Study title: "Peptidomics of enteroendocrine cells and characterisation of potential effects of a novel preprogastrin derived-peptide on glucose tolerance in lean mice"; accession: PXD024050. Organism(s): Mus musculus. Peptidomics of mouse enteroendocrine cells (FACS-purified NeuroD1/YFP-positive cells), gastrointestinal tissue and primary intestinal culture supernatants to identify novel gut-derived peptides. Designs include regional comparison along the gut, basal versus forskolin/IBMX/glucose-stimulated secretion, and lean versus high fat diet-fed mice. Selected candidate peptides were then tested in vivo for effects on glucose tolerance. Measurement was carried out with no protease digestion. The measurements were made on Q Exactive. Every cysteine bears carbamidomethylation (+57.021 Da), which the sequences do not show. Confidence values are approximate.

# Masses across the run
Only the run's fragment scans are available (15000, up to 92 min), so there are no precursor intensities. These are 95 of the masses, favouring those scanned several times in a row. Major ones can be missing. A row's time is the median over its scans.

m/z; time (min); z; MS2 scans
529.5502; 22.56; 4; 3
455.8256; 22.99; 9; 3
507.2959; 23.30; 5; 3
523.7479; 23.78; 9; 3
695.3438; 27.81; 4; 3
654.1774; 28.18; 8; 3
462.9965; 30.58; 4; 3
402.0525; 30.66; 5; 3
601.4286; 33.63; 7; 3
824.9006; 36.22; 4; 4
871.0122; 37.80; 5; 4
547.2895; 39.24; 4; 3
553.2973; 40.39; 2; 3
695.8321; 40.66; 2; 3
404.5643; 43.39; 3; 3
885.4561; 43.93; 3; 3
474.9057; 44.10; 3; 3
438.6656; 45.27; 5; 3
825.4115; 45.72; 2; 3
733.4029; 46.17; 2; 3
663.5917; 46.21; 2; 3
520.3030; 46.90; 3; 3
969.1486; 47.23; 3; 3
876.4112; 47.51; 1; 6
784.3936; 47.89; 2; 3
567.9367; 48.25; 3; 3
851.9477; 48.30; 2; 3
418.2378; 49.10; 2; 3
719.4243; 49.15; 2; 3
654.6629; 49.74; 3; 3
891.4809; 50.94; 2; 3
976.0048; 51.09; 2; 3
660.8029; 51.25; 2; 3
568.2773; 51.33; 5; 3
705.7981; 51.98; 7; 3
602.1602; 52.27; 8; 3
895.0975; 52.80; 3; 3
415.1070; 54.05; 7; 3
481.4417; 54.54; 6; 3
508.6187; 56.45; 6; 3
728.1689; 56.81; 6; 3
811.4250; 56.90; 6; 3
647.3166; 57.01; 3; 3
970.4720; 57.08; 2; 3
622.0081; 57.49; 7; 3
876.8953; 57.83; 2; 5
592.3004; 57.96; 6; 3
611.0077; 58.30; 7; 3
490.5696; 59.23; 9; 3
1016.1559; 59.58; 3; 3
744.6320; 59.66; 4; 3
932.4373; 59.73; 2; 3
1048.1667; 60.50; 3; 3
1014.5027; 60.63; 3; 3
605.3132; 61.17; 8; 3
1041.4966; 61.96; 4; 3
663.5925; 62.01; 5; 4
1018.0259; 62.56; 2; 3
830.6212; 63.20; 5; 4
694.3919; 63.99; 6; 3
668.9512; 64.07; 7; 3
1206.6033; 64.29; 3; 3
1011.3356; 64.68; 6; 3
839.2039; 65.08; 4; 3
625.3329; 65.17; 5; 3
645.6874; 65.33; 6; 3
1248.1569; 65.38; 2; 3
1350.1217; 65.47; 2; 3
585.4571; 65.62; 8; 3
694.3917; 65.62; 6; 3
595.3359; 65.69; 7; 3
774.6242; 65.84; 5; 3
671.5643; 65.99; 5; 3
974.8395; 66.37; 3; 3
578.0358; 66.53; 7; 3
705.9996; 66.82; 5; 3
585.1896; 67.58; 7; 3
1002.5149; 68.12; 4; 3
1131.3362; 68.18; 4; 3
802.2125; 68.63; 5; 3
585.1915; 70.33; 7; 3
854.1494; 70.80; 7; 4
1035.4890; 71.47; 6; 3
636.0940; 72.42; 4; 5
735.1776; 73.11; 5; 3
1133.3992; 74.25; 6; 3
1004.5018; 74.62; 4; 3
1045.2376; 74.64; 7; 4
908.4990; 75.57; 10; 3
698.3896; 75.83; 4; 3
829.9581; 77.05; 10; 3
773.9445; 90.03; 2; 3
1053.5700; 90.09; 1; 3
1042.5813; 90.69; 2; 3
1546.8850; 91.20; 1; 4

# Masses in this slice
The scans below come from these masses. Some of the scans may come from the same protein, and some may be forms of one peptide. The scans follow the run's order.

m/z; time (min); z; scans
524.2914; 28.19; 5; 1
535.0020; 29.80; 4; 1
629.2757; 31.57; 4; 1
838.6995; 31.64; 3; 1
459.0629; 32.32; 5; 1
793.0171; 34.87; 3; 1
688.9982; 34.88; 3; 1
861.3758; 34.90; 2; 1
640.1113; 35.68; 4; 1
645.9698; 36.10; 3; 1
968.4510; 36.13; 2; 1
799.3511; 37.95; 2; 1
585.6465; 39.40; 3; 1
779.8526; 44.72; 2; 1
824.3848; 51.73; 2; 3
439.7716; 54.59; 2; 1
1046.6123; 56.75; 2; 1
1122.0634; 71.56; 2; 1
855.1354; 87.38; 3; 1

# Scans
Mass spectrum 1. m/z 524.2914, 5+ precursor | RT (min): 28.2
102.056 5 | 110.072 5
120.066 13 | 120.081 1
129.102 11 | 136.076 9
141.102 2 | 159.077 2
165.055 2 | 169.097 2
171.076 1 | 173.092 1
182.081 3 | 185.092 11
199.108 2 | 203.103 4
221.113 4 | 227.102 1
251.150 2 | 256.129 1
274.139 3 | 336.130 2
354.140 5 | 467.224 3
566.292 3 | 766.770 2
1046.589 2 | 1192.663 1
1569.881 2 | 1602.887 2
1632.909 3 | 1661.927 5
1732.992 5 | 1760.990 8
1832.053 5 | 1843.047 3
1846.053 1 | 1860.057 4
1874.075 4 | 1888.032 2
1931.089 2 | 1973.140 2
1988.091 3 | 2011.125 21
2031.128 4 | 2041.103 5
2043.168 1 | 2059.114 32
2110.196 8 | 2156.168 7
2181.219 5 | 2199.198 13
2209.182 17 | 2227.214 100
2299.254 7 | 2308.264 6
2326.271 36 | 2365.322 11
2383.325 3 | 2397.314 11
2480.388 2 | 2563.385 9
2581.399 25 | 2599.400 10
Possible identities:
#1 TDHLVKTHTRVSVQRTQAPAVATT (prob. 0.99)
Protein: Small ribosomal subunit protein uS5 (Rps2, P25444)
Peaks accounted for:
  120.066 y1
  221.113 y2
  354.140 b3
  467.224 b4
  566.292 b5
  1602.887 b14
  1988.091 b17
  2059.114 b18
  2156.168 b19
  2227.214 b20
  2326.271 b21
  2397.314 b22
  102.056 y1-18
  203.103 y2-18
  274.139 y3-18
  2383.325 y22-18
  1192.663 y22-17(2+)
  336.130 b3-18
  2041.103 b18-18
  2209.182 b20-18
  2308.264 b21-18
  2031.128 a18
  2199.198 a20
  141.102 int AP-28
  169.097 int AP
  173.092 int AT
  251.150 int HL
  110.072 H immonium

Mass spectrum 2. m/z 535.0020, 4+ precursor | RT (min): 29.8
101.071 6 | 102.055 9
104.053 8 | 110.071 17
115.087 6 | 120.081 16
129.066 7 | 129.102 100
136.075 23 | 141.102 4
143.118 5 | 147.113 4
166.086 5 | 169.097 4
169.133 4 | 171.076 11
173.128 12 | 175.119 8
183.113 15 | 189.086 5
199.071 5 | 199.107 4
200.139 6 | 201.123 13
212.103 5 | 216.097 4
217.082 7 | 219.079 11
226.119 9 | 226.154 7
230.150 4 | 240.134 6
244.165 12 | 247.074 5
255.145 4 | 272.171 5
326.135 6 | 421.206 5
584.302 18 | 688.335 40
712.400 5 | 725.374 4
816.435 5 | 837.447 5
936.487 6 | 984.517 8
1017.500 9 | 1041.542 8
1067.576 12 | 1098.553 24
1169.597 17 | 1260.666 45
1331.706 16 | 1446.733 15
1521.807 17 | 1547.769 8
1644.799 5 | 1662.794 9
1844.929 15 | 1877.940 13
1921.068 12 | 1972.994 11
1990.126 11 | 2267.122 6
Possible identities:
#1 EVDMDTDAPQVSHKPGGEPK (prob. 0.99)
Protein: Cytoplasmic dynein 1 heavy chain 1 (Dync1h1, Q9JHU4)
Peaks accounted for:
  147.113 y1
  244.165 y2
  584.302 y6
  712.400 y7
  936.487 y9
  1260.666 y12
  1331.706 y13
  1446.733 y14
  1547.769 y15
  1662.794 y16
  129.102 y1-18
  226.154 y2-18
  1644.799 y16-18
  326.135 b3-18
  102.055 a1
  201.123 a2
  212.103 int PGG
  101.071 Q immonium
  104.053 M immonium
  110.071 H immonium

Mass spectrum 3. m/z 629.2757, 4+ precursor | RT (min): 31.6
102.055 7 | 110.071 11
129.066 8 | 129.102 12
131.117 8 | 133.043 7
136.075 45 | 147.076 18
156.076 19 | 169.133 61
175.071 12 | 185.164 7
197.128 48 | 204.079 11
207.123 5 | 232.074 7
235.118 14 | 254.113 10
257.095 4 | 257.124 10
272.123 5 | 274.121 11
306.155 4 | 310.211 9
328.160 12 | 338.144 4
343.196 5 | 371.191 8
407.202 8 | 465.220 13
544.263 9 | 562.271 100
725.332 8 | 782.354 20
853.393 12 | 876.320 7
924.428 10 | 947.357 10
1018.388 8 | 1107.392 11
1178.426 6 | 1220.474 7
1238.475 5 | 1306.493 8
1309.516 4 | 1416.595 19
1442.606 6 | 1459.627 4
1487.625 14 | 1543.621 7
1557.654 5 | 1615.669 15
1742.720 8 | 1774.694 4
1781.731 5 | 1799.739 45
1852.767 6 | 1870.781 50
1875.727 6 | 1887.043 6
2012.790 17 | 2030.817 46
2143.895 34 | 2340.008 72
Possible identities:
#1 SSPVICAGGQDRCSDAAGYPHATH (prob. 0.99)
Protein: Poly(rC)-binding protein 1 (Pcbp1, P60335)
Peaks accounted for:
  156.076 y1
  257.124 y2
  129.066 y2(2+)
  328.160 y3
  465.220 y4
  562.271 y5
  725.332 y6
  782.354 y7
  853.393 y8
  924.428 y9
  1442.606 y13
  1557.654 y14
  1742.720 y16
  1799.739 y17
  1870.781 y18
  2030.817 y19
  2143.895 y20
  2340.008 y22
  175.071 b2
  272.123 b3
  371.191 b4
  544.263 y5-18
  1781.731 y17-18
  1852.767 y18-18
  2012.790 y19-18
  254.113 b3-18
  147.076 a2
  343.196 a4
  169.133 int PV-28
  197.128 int PV
  204.079 int CA-28
  207.123 int PH-28
  232.074 int CA
  235.118 int PH
  274.121 int IC
  306.155 int PHA
  310.211 int PVI
  407.202 int PHAT
  110.071 H immonium
  133.043 C(cam) immonium
  136.075 Y immonium

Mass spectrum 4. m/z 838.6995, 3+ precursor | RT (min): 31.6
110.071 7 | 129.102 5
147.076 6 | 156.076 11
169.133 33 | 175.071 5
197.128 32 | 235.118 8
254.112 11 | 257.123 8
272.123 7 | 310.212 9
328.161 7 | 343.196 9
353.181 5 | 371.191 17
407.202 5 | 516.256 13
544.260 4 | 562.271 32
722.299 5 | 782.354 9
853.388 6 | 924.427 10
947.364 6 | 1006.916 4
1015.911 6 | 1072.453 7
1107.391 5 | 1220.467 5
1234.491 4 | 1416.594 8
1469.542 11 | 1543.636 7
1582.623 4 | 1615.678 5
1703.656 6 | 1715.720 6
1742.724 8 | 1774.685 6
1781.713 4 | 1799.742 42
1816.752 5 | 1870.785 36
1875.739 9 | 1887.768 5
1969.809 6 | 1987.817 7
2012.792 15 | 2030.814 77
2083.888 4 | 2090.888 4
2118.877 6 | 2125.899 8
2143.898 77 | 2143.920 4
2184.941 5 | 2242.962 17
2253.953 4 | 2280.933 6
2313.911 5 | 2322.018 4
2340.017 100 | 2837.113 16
Same neutral mass as scan 3, in a different charge state and at about the same time. Recurring here: that scan's y8, y9, y16, y17, y18, y19, y20 and y22.
Possible identities:
#1 SSPVICAGGQDRCSDAAGYPHATH (prob. 0.99)
Protein: Poly(rC)-binding protein 1 (Pcbp1, P60335)
Peaks accounted for:
  156.076 y1
  257.123 y2
  328.161 y3
  562.271 y5
  782.354 y7
  853.388 y8
  924.427 y9
  1742.724 y16
  1799.742 y17
  1870.785 y18
  2030.814 y19
  1015.911 y19(2+)
  2143.898 y20
  2242.962 y21
  2340.017 y22
  175.071 b2
  272.123 b3
  371.191 b4
  544.260 y5-18
  2012.792 y19-18
  2125.899 y20-18
  2322.018 y22-18
  254.112 b3-18
  353.181 b4-18
  1715.720 b17-17
  147.076 a2
  343.196 a4
  169.133 int PV-28
  197.128 int PV
  235.118 int PH
  310.212 int PVI
  407.202 int PHAT
  110.071 H immonium

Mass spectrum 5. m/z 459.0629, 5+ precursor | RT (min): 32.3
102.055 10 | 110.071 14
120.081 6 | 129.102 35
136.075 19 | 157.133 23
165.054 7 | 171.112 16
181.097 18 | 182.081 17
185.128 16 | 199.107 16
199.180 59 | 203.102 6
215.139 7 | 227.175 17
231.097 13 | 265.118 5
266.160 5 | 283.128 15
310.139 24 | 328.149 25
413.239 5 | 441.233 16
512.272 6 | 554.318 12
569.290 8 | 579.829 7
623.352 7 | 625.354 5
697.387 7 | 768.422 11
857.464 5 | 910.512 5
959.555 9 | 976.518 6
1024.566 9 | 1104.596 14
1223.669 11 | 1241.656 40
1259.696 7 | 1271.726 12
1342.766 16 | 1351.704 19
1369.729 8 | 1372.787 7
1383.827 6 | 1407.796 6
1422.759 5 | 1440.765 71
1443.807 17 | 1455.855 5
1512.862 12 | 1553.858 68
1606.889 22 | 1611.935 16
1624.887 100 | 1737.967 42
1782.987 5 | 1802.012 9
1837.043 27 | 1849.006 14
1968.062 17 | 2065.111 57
Possible identities:
#1 LIPTEIALAQHKAHAKSAKTY (prob. 0.99)
Protein: Bile salt-activated lipase (Cel, Q64285)
Peaks accounted for:
  182.081 y1
  283.128 y2
  569.290 y5
  697.387 y6
  768.422 y7
  976.518 y9
  1369.729 y12
  1440.765 y13
  1553.858 y14
  1624.887 y15
  1737.967 y16
  1968.062 y18
  2065.111 y19
  227.175 b2
  554.318 b5
  265.118 y2-18
  1223.669 y11-18
  1422.759 y13-18
  1606.889 y15-18
  1849.006 y17-18
  199.180 a2
  157.133 int IA-28
  171.112 int PT-28
  181.097 int PT-18
  185.128 int IA
  199.107 int PT
  203.102 int TE-28
  231.097 int TE
  266.160 int HK
  310.139 int PTE-18
  328.149 int PTE
  441.233 int IPTE
  512.272 int PTEIA
  625.354 int PTEIAL
  102.055 E immonium
  110.071 H immonium
  136.075 Y immonium

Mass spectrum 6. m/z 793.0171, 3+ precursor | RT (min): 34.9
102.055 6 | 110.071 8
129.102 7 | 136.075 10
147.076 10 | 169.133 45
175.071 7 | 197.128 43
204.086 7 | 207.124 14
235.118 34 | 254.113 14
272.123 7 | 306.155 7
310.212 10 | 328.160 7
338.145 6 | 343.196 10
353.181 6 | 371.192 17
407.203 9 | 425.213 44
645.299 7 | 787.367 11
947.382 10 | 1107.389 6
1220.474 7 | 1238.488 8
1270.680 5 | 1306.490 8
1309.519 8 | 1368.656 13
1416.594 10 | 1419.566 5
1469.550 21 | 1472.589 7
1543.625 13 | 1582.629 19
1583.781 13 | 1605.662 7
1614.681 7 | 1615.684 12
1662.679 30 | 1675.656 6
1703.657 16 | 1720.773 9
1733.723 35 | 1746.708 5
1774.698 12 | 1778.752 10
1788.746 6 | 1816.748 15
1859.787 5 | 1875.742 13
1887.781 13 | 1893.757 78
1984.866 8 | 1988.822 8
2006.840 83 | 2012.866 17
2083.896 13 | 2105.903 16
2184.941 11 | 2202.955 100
Relative to scan 3, the neutral mass is about 137.04 Da lighter. Shared peaks include that scan's b2, b3 and b4. Shifted by that mass: scan 3's y7 to 645.299 (y6 here), y9 to 787.367 (y8 here), y16 to 1605.662 (y15 here), y17 to 1662.679 (y16 here), y18 to 1733.723 (y17 here).
Possible identities:
#1 SSPVICAGGQDRCSDAAGYPHAT (prob. 0.99)
Protein: Poly(rC)-binding protein 1 (Pcbp1, P60335)
Peaks accounted for:
  328.160 y3
  425.213 y4
  645.299 y6
  787.367 y8
  1605.662 y15
  1662.679 y16
  1733.723 y17
  1893.757 y18
  947.382 y18(2+)
  2006.840 y19
  2105.903 y20
  2202.955 y21
  175.071 b2
  272.123 b3
  371.192 b4
  102.055 y1-18
  407.203 y4-18
  1875.742 y18-18
  1988.822 y19-18
  2184.941 y21-18
  254.113 b3-18
  353.181 b4-18
  147.076 a2
  343.196 a4
  169.133 int PV-28
  197.128 int PV
  207.124 int PH-28
  235.118 int PH
  306.155 int PHA
  310.212 int PVI
  110.071 H immonium
  136.075 Y immonium

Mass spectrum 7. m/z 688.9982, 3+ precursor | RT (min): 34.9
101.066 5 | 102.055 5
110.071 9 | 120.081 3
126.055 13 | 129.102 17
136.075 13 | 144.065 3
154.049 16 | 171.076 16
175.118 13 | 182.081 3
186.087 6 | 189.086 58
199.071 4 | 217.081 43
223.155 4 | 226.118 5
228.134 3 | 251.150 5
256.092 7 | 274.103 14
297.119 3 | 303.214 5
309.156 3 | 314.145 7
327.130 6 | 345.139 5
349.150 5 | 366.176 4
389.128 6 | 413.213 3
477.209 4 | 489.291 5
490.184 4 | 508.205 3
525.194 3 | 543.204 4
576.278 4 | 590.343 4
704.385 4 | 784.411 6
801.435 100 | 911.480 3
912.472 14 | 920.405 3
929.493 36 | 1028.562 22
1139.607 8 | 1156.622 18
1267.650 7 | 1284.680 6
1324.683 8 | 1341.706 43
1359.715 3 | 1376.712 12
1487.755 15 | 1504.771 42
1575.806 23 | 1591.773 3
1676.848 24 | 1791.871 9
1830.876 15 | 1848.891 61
Possible identities:
#1 SEGDTAYGQQVQPNTWKR (prob. 0.99)
Protein: Lipoma-preferred partner homolog (Lpp, Q8BFW7)
Peaks accounted for:
  175.118 y1
  303.214 y2
  489.291 y3
  590.343 y4
  704.385 y5
  801.435 y6
  929.493 y7
  1028.562 y8
  1156.622 y9
  1284.680 y10
  1341.706 y11
  1504.771 y12
  1575.806 y13
  1676.848 y14
  1791.871 y15
  1848.891 y16
  217.081 b2
  274.103 b3
  389.128 b4
  490.184 b5
  784.411 y6-17
  911.480 y7-18
  912.472 y7-17
  1139.607 y9-17
  1267.650 y10-17
  1324.683 y11-17
  1830.876 y16-18
  199.071 b2-18
  256.092 b3-18
  543.204 b6-18
  189.086 a2
  186.087 int GQ
  226.118 int QP
  228.134 int QV
  314.145 int GQQ
  345.139 int GDTA
  349.150 int YGQ
  413.213 int GQQV
  477.209 int YGQQ
  102.055 E immonium
  136.075 Y immonium

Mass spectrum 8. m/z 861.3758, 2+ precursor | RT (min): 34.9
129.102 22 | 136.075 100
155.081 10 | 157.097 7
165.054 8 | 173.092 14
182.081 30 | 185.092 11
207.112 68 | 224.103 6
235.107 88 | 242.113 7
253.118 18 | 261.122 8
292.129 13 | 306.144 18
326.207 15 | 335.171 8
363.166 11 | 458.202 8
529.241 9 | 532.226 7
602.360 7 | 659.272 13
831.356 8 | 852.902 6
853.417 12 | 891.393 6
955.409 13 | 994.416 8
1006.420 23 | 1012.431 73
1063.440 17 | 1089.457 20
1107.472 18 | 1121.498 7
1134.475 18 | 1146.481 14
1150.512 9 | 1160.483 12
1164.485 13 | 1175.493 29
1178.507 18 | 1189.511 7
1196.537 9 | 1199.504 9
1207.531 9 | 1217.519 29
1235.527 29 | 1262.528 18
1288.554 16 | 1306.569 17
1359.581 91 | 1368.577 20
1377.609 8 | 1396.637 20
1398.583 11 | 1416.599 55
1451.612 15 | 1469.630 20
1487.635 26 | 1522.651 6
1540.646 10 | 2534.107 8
Possible identities:
#1 YAAGPSYGGRSEGDTAY (prob. 0.99)
Protein: Lipoma-preferred partner homolog (Lpp, Q8BFW7)
Peaks accounted for:
  182.081 y1
  253.118 y2
  955.409 y9
  1012.431 y10
  1175.493 y11
  1262.528 y12
  1359.581 y13
  1416.599 y14
  1487.635 y15
  235.107 b2
  306.144 b3
  363.166 b4
  1196.537 b12
  1368.577 b14
  1469.630 b15
  994.416 y10-18
  1398.583 y14-18
  529.241 b6-18
  1451.612 b15-18
  1522.651 b16-18
  207.112 a2
  335.171 a4
  155.081 int GP
  157.097 int PS-28
  173.092 int TA
  185.092 int PS
  224.103 int GPS-18
  242.113 int GPS
  136.075 Y immonium

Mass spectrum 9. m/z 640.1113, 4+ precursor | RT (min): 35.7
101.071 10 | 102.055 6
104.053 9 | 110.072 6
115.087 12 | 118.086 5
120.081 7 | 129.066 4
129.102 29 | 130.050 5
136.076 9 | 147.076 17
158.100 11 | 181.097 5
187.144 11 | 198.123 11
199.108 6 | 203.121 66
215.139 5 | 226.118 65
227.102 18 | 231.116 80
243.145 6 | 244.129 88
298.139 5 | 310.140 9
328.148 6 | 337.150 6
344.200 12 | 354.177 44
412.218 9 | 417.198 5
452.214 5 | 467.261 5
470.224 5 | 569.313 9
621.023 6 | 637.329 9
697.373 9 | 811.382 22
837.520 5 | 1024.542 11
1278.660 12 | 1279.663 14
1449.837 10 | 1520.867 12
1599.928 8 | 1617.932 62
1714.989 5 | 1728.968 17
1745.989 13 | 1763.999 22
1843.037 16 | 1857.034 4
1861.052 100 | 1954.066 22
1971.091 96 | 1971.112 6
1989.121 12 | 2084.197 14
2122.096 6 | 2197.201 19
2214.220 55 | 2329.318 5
Possible identities:
#1 MVIPQQPPLTATKKSATKPQPAPQ (prob. 0.90)
Protein: Lipoma-preferred partner homolog (Lpp, Q8BFW7)
Peaks accounted for:
  147.076 y1
  244.129 y2
  412.218 y4
  637.329 y6
  1024.542 y10
  1763.999 y17
  1861.052 y18
  621.023 y18(3+)
  1989.121 y19
  2214.220 y21
  231.116 b2
  344.200 b3
  569.313 b5
  697.373 b6
  129.066 y1-18
  130.050 y1-17
  226.118 y2-18
  227.102 y2-17
  298.139 y3-17
  1745.989 y17-18
  1843.037 y18-18
  1971.112 y19-18
  2197.201 y21-17
  203.121 a2
  187.144 int LT-28
  215.139 int LT
  354.177 int PQQ
  467.261 int IPQQ
  101.071 Q immonium
  104.053 M immonium

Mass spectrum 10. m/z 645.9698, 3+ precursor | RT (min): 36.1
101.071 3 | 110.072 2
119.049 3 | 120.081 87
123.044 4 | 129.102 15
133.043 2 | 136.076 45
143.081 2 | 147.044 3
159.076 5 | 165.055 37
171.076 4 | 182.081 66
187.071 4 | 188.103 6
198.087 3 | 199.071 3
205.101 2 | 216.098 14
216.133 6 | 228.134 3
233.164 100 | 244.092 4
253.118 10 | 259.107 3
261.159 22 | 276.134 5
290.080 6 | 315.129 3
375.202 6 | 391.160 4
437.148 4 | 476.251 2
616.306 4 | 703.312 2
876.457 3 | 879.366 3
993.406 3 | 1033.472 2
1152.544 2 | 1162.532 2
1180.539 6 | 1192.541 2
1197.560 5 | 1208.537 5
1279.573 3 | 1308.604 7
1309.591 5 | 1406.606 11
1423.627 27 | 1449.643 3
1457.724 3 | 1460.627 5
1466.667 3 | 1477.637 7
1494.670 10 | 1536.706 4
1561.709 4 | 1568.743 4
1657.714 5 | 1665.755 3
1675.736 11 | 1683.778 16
Possible identities:
#1 FINTSKGQKCEFQDAY (prob. 0.90)
Protein: 60 kDa heat shock protein, mitochondrial (Hspd1, P63038)
Peaks accounted for:
  182.081 y1
  253.118 y2
  1675.736 y14
  261.159 b2
  375.202 b3
  476.251 b4
  876.457 b8
  1568.743 b13
  1683.778 b14
  1657.714 y14-18
  1665.755 b14-18
  233.164 a2
  159.076 int DA-28
  187.071 int DA
  188.103 int NT-28
  198.087 int NT-18
  216.098 int NT
  216.133 int SK
  228.134 int IN
  244.092 int QD
  276.134 int FQ
  290.080 int CE
  315.129 int QDA
  391.160 int FQD
  437.148 int CEF
  101.071 Q immonium
  120.081 F immonium
  133.043 C(cam) immonium
  136.076 Y immonium

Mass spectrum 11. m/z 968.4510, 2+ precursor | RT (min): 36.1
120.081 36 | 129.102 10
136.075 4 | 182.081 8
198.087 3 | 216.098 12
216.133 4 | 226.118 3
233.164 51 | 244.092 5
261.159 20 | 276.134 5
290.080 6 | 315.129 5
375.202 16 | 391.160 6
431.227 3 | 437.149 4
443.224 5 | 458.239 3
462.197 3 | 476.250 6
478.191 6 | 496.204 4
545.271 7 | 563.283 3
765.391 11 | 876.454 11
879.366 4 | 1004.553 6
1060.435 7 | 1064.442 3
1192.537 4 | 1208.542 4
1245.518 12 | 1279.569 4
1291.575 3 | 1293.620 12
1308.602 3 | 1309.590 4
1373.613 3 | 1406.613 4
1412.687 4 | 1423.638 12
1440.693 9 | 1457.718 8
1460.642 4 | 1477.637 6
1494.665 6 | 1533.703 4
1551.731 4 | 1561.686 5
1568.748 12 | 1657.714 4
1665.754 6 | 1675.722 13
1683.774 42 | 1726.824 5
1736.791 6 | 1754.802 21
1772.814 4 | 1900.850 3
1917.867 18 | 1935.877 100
Same neutral mass as scan 10, at another charge and at about the same time. The peaks in common include that scan's b2, b3, b4, b8, b13, b14, y1 and y14.
Possible identities:
#1 FINTSKGQKCEFQDAY (prob. 0.99)
Protein: 60 kDa heat shock protein, mitochondrial (Hspd1, P63038)
Peaks accounted for:
  182.081 y1
  496.204 y4
  1060.435 y8
  1245.518 y10
  1373.613 y11
  1460.642 y12
  1561.686 y13
  1675.722 y14
  261.159 b2
  375.202 b3
  476.250 b4
  563.283 b5
  876.454 b8
  1004.553 b9
  1293.620 b11
  1440.693 b12
  1568.748 b13
  1683.774 b14
  1754.802 b15
  478.191 y4-18
  1657.714 y14-18
  458.239 b4-18
  545.271 b5-18
  1551.731 b13-17
  1665.754 b14-18
  1736.791 b15-18
  233.164 a2
  1412.687 a12
  1726.824 a15
  1935.877 precursor
  198.087 int NT-18
  216.098 int NT
  216.133 int SK
  244.092 int QD
  276.134 int FQ
  290.080 int CE
  315.129 int QDA
  391.160 int FQD
  431.227 int NTSK
  437.149 int CEF
  462.197 int FQDA
  120.081 F immonium
  136.075 Y immonium

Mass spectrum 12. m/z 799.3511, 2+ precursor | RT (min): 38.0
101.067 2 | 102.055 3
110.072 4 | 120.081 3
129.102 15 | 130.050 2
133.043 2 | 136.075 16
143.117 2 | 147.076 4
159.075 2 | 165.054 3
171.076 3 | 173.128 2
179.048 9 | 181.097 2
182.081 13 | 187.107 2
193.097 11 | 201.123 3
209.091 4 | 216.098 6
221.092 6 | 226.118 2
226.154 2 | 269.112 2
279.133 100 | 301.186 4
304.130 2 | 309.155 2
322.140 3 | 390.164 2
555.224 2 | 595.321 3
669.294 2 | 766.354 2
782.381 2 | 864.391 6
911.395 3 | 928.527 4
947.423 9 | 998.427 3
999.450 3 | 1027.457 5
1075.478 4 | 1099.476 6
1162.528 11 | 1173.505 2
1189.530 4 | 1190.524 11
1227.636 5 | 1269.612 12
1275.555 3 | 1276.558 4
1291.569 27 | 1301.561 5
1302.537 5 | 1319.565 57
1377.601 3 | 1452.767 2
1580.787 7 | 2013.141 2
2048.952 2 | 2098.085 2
Possible identities:
#1 GYTSNQGRYYEPY (prob. 0.99)
Protein: Lipoma-preferred partner homolog (Lpp, Q8BFW7)
Peaks accounted for:
  182.081 y1
  279.133 y2
  947.423 y7
  1075.478 y8
  1189.530 y9
  1276.558 y10
  1377.601 y11
  221.092 b2
  322.140 b3
  864.391 b8
  1027.457 b9
  1190.524 b10
  1319.565 b11
  390.164 y3-18
  304.130 b3-18
  1173.505 b10-17
  1301.561 b11-18
  1302.537 b11-17
  193.097 a2
  1162.528 a10
  1291.569 a11
  102.055 E immonium
  136.075 Y immonium

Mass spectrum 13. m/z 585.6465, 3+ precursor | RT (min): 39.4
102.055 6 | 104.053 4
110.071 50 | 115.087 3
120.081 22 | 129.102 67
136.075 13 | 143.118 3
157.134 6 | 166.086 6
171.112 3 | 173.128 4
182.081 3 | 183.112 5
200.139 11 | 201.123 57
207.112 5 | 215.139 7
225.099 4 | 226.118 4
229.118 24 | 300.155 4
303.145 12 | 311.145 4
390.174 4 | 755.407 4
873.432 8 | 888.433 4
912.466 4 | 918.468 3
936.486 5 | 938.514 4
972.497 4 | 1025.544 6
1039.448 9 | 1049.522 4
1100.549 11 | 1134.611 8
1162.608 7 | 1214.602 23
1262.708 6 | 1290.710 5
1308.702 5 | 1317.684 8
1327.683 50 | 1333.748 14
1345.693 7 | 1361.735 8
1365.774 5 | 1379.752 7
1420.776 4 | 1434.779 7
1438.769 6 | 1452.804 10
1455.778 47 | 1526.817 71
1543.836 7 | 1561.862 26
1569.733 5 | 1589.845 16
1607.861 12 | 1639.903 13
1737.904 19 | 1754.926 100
Possible identities:
#1 DLAKLNQVARQQSHF (prob. 0.99)
Protein: Poly(rC)-binding protein 1 (Pcbp1, P60335)
Peaks accounted for:
  166.086 y1
  303.145 y2
  390.174 y3
  873.432 y7
  972.497 y8
  1100.549 y9
  1214.602 y10
  1327.683 y11
  1455.778 y12
  1526.817 y13
  1639.903 y14
  229.118 b2
  300.155 b3
  1589.845 b14
  1434.779 b13-18
  201.123 a2
  1561.862 a14
  1754.926 precursor
  143.118 int VA-28
  171.112 int VA
  200.139 int AK
  225.099 int SH
  110.071 H immonium
  120.081 F immonium

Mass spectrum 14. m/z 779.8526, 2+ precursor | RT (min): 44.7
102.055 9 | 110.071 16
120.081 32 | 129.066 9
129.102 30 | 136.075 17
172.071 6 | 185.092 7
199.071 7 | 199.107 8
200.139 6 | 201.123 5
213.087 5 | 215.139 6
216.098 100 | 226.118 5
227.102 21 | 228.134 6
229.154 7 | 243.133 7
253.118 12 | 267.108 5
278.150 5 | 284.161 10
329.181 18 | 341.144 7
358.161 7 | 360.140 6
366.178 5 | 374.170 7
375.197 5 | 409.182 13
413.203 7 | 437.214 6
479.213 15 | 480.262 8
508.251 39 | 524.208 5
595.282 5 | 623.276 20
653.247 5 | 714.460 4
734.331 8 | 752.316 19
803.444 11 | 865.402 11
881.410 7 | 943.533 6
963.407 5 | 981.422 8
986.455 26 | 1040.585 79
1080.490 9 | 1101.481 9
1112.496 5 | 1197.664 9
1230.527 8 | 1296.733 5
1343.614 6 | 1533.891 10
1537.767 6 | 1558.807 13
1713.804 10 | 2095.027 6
Possible identities:
#1 TNIEDPSSHVPEFS (prob. 0.99)
Protein: Fibrinogen alpha chain (Fga, E9PV24)
Peaks accounted for:
  253.118 y2
  479.213 y4
  986.455 y9
  1101.481 y10
  1230.527 y11
  1343.614 y12
  216.098 b2
  329.181 b3
  981.422 b9
  1080.490 b10
  199.071 b2-17
  963.407 b9-18
  358.161 int IED
  374.170 int PEF
  409.182 int PSSH
  508.251 int PSSHV
  102.055 E immonium
  110.071 H immonium
  120.081 F immonium

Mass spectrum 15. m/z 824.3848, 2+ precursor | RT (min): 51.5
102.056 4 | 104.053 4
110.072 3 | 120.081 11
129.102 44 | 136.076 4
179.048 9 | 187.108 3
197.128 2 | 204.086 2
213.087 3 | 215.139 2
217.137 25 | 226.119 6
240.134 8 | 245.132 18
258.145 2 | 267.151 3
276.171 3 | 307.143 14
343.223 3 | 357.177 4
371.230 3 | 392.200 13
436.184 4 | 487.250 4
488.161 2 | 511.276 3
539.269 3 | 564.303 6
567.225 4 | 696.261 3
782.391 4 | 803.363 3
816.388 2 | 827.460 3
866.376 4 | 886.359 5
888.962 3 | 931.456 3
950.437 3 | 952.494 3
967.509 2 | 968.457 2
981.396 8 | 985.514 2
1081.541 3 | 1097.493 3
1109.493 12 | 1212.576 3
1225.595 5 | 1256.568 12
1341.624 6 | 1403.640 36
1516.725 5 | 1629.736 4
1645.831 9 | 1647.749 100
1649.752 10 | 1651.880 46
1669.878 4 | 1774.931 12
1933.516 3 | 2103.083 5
Possible identities:
#1 MIFFKDGLEMEKC (prob. 0.99)
Protein: Translationally-controlled tumor protein (Tpt1, P63028)
Peaks accounted for:
  179.048 y1
  307.143 y2
  436.184 y3
  567.225 y4
  696.261 y5
  866.376 y7
  981.396 y8
  1109.493 y9
  1256.568 y10
  1403.640 y11
  1516.725 y12
  245.132 b2
  392.200 b3
  539.269 b4
  782.391 b6
  952.494 b8
  1081.541 b9
  1212.576 b10
  1341.624 b11
  217.137 a2
  511.276 a4
  1647.749 precursor
  102.056 E immonium
  104.053 M immonium
  120.081 F immonium

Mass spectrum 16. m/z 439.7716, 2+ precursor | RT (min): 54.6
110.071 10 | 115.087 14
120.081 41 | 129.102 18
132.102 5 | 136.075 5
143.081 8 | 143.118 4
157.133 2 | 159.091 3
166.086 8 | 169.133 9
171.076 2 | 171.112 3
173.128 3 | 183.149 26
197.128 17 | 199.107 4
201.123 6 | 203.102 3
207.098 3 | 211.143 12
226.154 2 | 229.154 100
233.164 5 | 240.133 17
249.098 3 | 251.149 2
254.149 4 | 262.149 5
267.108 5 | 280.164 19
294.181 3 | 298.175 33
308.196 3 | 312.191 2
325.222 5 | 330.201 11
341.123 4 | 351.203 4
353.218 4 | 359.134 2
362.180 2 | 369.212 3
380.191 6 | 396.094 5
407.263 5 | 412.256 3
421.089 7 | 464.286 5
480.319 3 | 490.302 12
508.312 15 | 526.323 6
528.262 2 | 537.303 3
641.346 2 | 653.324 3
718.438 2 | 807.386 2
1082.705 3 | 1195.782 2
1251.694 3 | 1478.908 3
Possible identities:
#1 AAPIPVTPI (prob. 0.95)
Protein: Lipoma-preferred partner homolog (Lpp, Q8BFW7)
Peaks accounted for:
  132.102 y1
  229.154 y2
  330.201 y3
  526.323 y5
  143.081 b2
  240.133 b3
  353.218 b4
  211.143 y2-18
  312.191 y3-18
  508.312 y5-18
  115.087 a2
  325.222 a4
  280.164 int PVT-18
  298.175 int PVT
  308.196 int PIP
  407.263 int PIPV

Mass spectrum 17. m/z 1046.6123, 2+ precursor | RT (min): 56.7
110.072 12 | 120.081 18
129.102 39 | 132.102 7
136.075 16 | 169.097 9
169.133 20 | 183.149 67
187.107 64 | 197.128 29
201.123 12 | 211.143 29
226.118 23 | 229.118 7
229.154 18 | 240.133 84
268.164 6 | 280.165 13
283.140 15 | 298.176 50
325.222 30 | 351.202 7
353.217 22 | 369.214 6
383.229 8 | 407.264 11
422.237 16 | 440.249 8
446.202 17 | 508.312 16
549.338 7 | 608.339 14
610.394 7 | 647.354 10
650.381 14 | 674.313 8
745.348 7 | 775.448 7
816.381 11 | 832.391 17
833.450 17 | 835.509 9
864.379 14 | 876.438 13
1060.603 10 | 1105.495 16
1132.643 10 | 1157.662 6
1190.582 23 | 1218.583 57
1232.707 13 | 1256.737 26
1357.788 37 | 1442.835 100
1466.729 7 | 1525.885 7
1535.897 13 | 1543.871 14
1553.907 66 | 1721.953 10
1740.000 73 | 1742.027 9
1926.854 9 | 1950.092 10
Against scan 16, the neutral mass is about 1213.68 Da heavier. Shared peaks include scan 16's b3 and b4. Moved by the same mass: that scan's y2 to 1442.835 (y14 here), y3 to 1543.871 (y15 here), y5 to 1740.000 (y17 here).
Possible identities:
#1 AAPIPVTPIGTLKPQPQPVPA (prob. 0.90)
Protein: Lipoma-preferred partner homolog (Lpp, Q8BFW7)
Peaks accounted for:
  187.107 y2
  383.229 y4
  608.339 y6
  833.450 y8
  1232.707 y12
  1442.835 y14
  1543.871 y15
  1740.000 y17
  240.133 b3
  353.217 b4
  549.338 b6
  650.381 b7
  169.097 y2-18
  268.164 y3-18
  1157.662 y11-18
  325.222 a4
  280.165 int PVT-18
  298.176 int PVT
  369.214 int TPIG
  407.264 int PIPV
  422.237 int PQPV
  508.312 int PIPVT
  610.394 int PIGTLK
  647.354 int PQPQPV

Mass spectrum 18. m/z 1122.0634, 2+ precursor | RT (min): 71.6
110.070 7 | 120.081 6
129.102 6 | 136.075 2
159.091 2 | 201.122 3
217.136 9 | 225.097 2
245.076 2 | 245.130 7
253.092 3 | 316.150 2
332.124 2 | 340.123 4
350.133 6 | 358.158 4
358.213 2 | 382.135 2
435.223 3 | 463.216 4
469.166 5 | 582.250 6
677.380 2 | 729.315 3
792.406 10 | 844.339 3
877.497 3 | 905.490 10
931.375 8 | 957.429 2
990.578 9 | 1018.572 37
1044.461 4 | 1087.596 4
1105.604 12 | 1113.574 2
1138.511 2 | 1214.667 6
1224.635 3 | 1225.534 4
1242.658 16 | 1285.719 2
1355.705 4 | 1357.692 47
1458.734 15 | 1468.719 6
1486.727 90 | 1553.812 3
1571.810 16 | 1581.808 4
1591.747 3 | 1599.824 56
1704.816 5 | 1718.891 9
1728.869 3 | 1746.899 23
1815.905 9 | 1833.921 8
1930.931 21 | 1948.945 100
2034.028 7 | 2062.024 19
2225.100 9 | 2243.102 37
Possible identities:
#1 MIIYRDLISHDELFSDIY (prob. 0.99)
Protein: Translationally-controlled tumor protein (Tpt1, P63028)
Peaks accounted for:
  1138.511 y9
  1225.534 y10
  245.130 b2
  358.213 b3
  677.380 b5
  792.406 b6
  905.490 b7
  1018.572 b8
  1105.604 b9
  1242.658 b10
  1357.692 b11
  1486.727 b12
  1599.824 b13
  1746.899 b14
  1833.921 b15
  1948.945 b16
  2062.024 b17
  1704.816 y14-18
  1087.596 b9-18
  1468.719 b12-18
  1581.808 b13-18
  1728.869 b14-18
  1815.905 b15-18
  1930.931 b16-18
  217.136 a2
  877.497 a7
  990.578 a8
  1214.667 a10
  1458.734 a12
  1718.891 a14
  2034.028 a17
  2243.102 precursor
  201.122 int IS
  225.097 int SH
  245.076 int DE
  253.092 int HD
  316.150 int SDI
  332.124 int FSD-18
  340.123 int SHD
  350.133 int FSD
  358.158 int DEL
  382.135 int HDE
  463.216 int LFSD
  469.166 int SHDE
  110.070 H immonium
  120.081 F immonium
  136.075 Y immonium

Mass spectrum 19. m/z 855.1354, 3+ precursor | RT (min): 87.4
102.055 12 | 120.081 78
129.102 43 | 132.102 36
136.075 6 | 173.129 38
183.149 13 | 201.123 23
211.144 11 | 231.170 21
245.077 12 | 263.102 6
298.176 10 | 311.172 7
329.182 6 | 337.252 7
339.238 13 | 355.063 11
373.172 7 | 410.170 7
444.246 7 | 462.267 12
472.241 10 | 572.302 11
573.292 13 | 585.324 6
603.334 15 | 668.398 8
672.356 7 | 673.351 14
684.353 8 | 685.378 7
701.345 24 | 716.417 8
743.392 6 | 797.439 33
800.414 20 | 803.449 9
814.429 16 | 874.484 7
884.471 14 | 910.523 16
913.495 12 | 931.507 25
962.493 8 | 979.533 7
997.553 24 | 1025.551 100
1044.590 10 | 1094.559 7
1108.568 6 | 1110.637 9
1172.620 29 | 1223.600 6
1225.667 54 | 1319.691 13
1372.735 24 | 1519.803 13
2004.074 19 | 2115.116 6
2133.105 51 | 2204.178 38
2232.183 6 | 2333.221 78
Possible identities:
#1 SLPIKESEIIDFFLGASLKDEVL (prob. 0.98)
Protein: Small ribosomal subunit protein uS5 (Rps2, P25444)
Peaks accounted for:
  132.102 y1
  231.170 y2
  603.334 y5
  716.417 y6
  803.449 y7
  874.484 y8
  931.507 y9
  1044.590 y10
  201.123 b2
  298.176 b3
  668.398 b6
  884.471 b8
  997.553 b9
  1110.637 b10
  1225.667 b11
  1372.735 b12
  1519.803 b13
  2204.178 b20
  2333.221 b21
  585.324 y5-18
  913.495 y9-18
  173.129 a2
  183.149 int LP-28
  211.144 int LP
  245.077 int DE
  263.102 int DF
  329.182 int LGAS
  339.238 int PIK
  373.172 int KDE
  410.170 int DFF
  444.246 int SLKD
  472.241 int KDEV
  684.353 int PIKESE
  102.055 E immonium
  120.081 F immonium

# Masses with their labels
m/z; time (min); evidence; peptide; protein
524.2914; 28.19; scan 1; TDHLVKTHTRVSVQRTQAPAVATT; Rps2
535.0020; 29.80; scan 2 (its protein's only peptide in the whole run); EVDMDTDAPQVSHKPGGEPK; Dync1h1 (rests on one peptide)
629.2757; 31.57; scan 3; SSPVICAGGQDRCSDAAGYPHATH; Pcbp1
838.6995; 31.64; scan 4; SSPVICAGGQDRCSDAAGYPHATH; Pcbp1
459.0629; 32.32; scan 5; LIPTEIALAQHKAHAKSAKTY; Cel
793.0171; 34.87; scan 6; SSPVICAGGQDRCSDAAGYPHAT; Pcbp1
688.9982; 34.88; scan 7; SEGDTAYGQQVQPNTWKR; Lpp
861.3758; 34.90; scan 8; YAAGPSYGGRSEGDTAY; Lpp
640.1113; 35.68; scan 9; MVIPQQPPLTATKKSATKPQPAPQ; Lpp
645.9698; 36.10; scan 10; FINTSKGQKCEFQDAY; Hspd1
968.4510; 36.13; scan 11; FINTSKGQKCEFQDAY; Hspd1
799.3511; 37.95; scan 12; GYTSNQGRYYEPY; Lpp
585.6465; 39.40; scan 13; DLAKLNQVARQQSHF; Pcbp1
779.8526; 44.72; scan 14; TNIEDPSSHVPEFS; Fga
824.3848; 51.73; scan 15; MIFFKDGLEMEKC; Tpt1
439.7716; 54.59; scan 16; AAPIPVTPI; Lpp
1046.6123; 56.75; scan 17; AAPIPVTPIGTLKPQPQPVPA; Lpp
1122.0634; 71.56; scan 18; MIIYRDLISHDELFSDIY; Tpt1
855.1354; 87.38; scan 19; SLPIKESEIIDFFLGASLKDEVL; Rps2

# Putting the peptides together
- Scans 1 and 19: 2 peptides of Small ribosomal subunit protein uS5 (Rps2, P25444). These scans cover residues 85-107 and 270-293 of its 293 residues.
- Scans 3, 4, 6 and 13: 3 peptides of Poly(rC)-binding protein 1 (Pcbp1, P60335). These scans cover residues 189-212 and 234-248 of its 356 residues.
- Scans 7, 8, 9, 12, 16 and 17: 6 peptides of Lipoma-preferred partner homolog (Lpp, Q8BFW7). These scans cover residues 165-209 and 289-329 of its 613 residues.
- Scans 15 and 18: 2 peptides of Translationally-controlled tumor protein (Tpt1, P63028). These scans cover residues 1-18 and 160-172 of its 172 residues.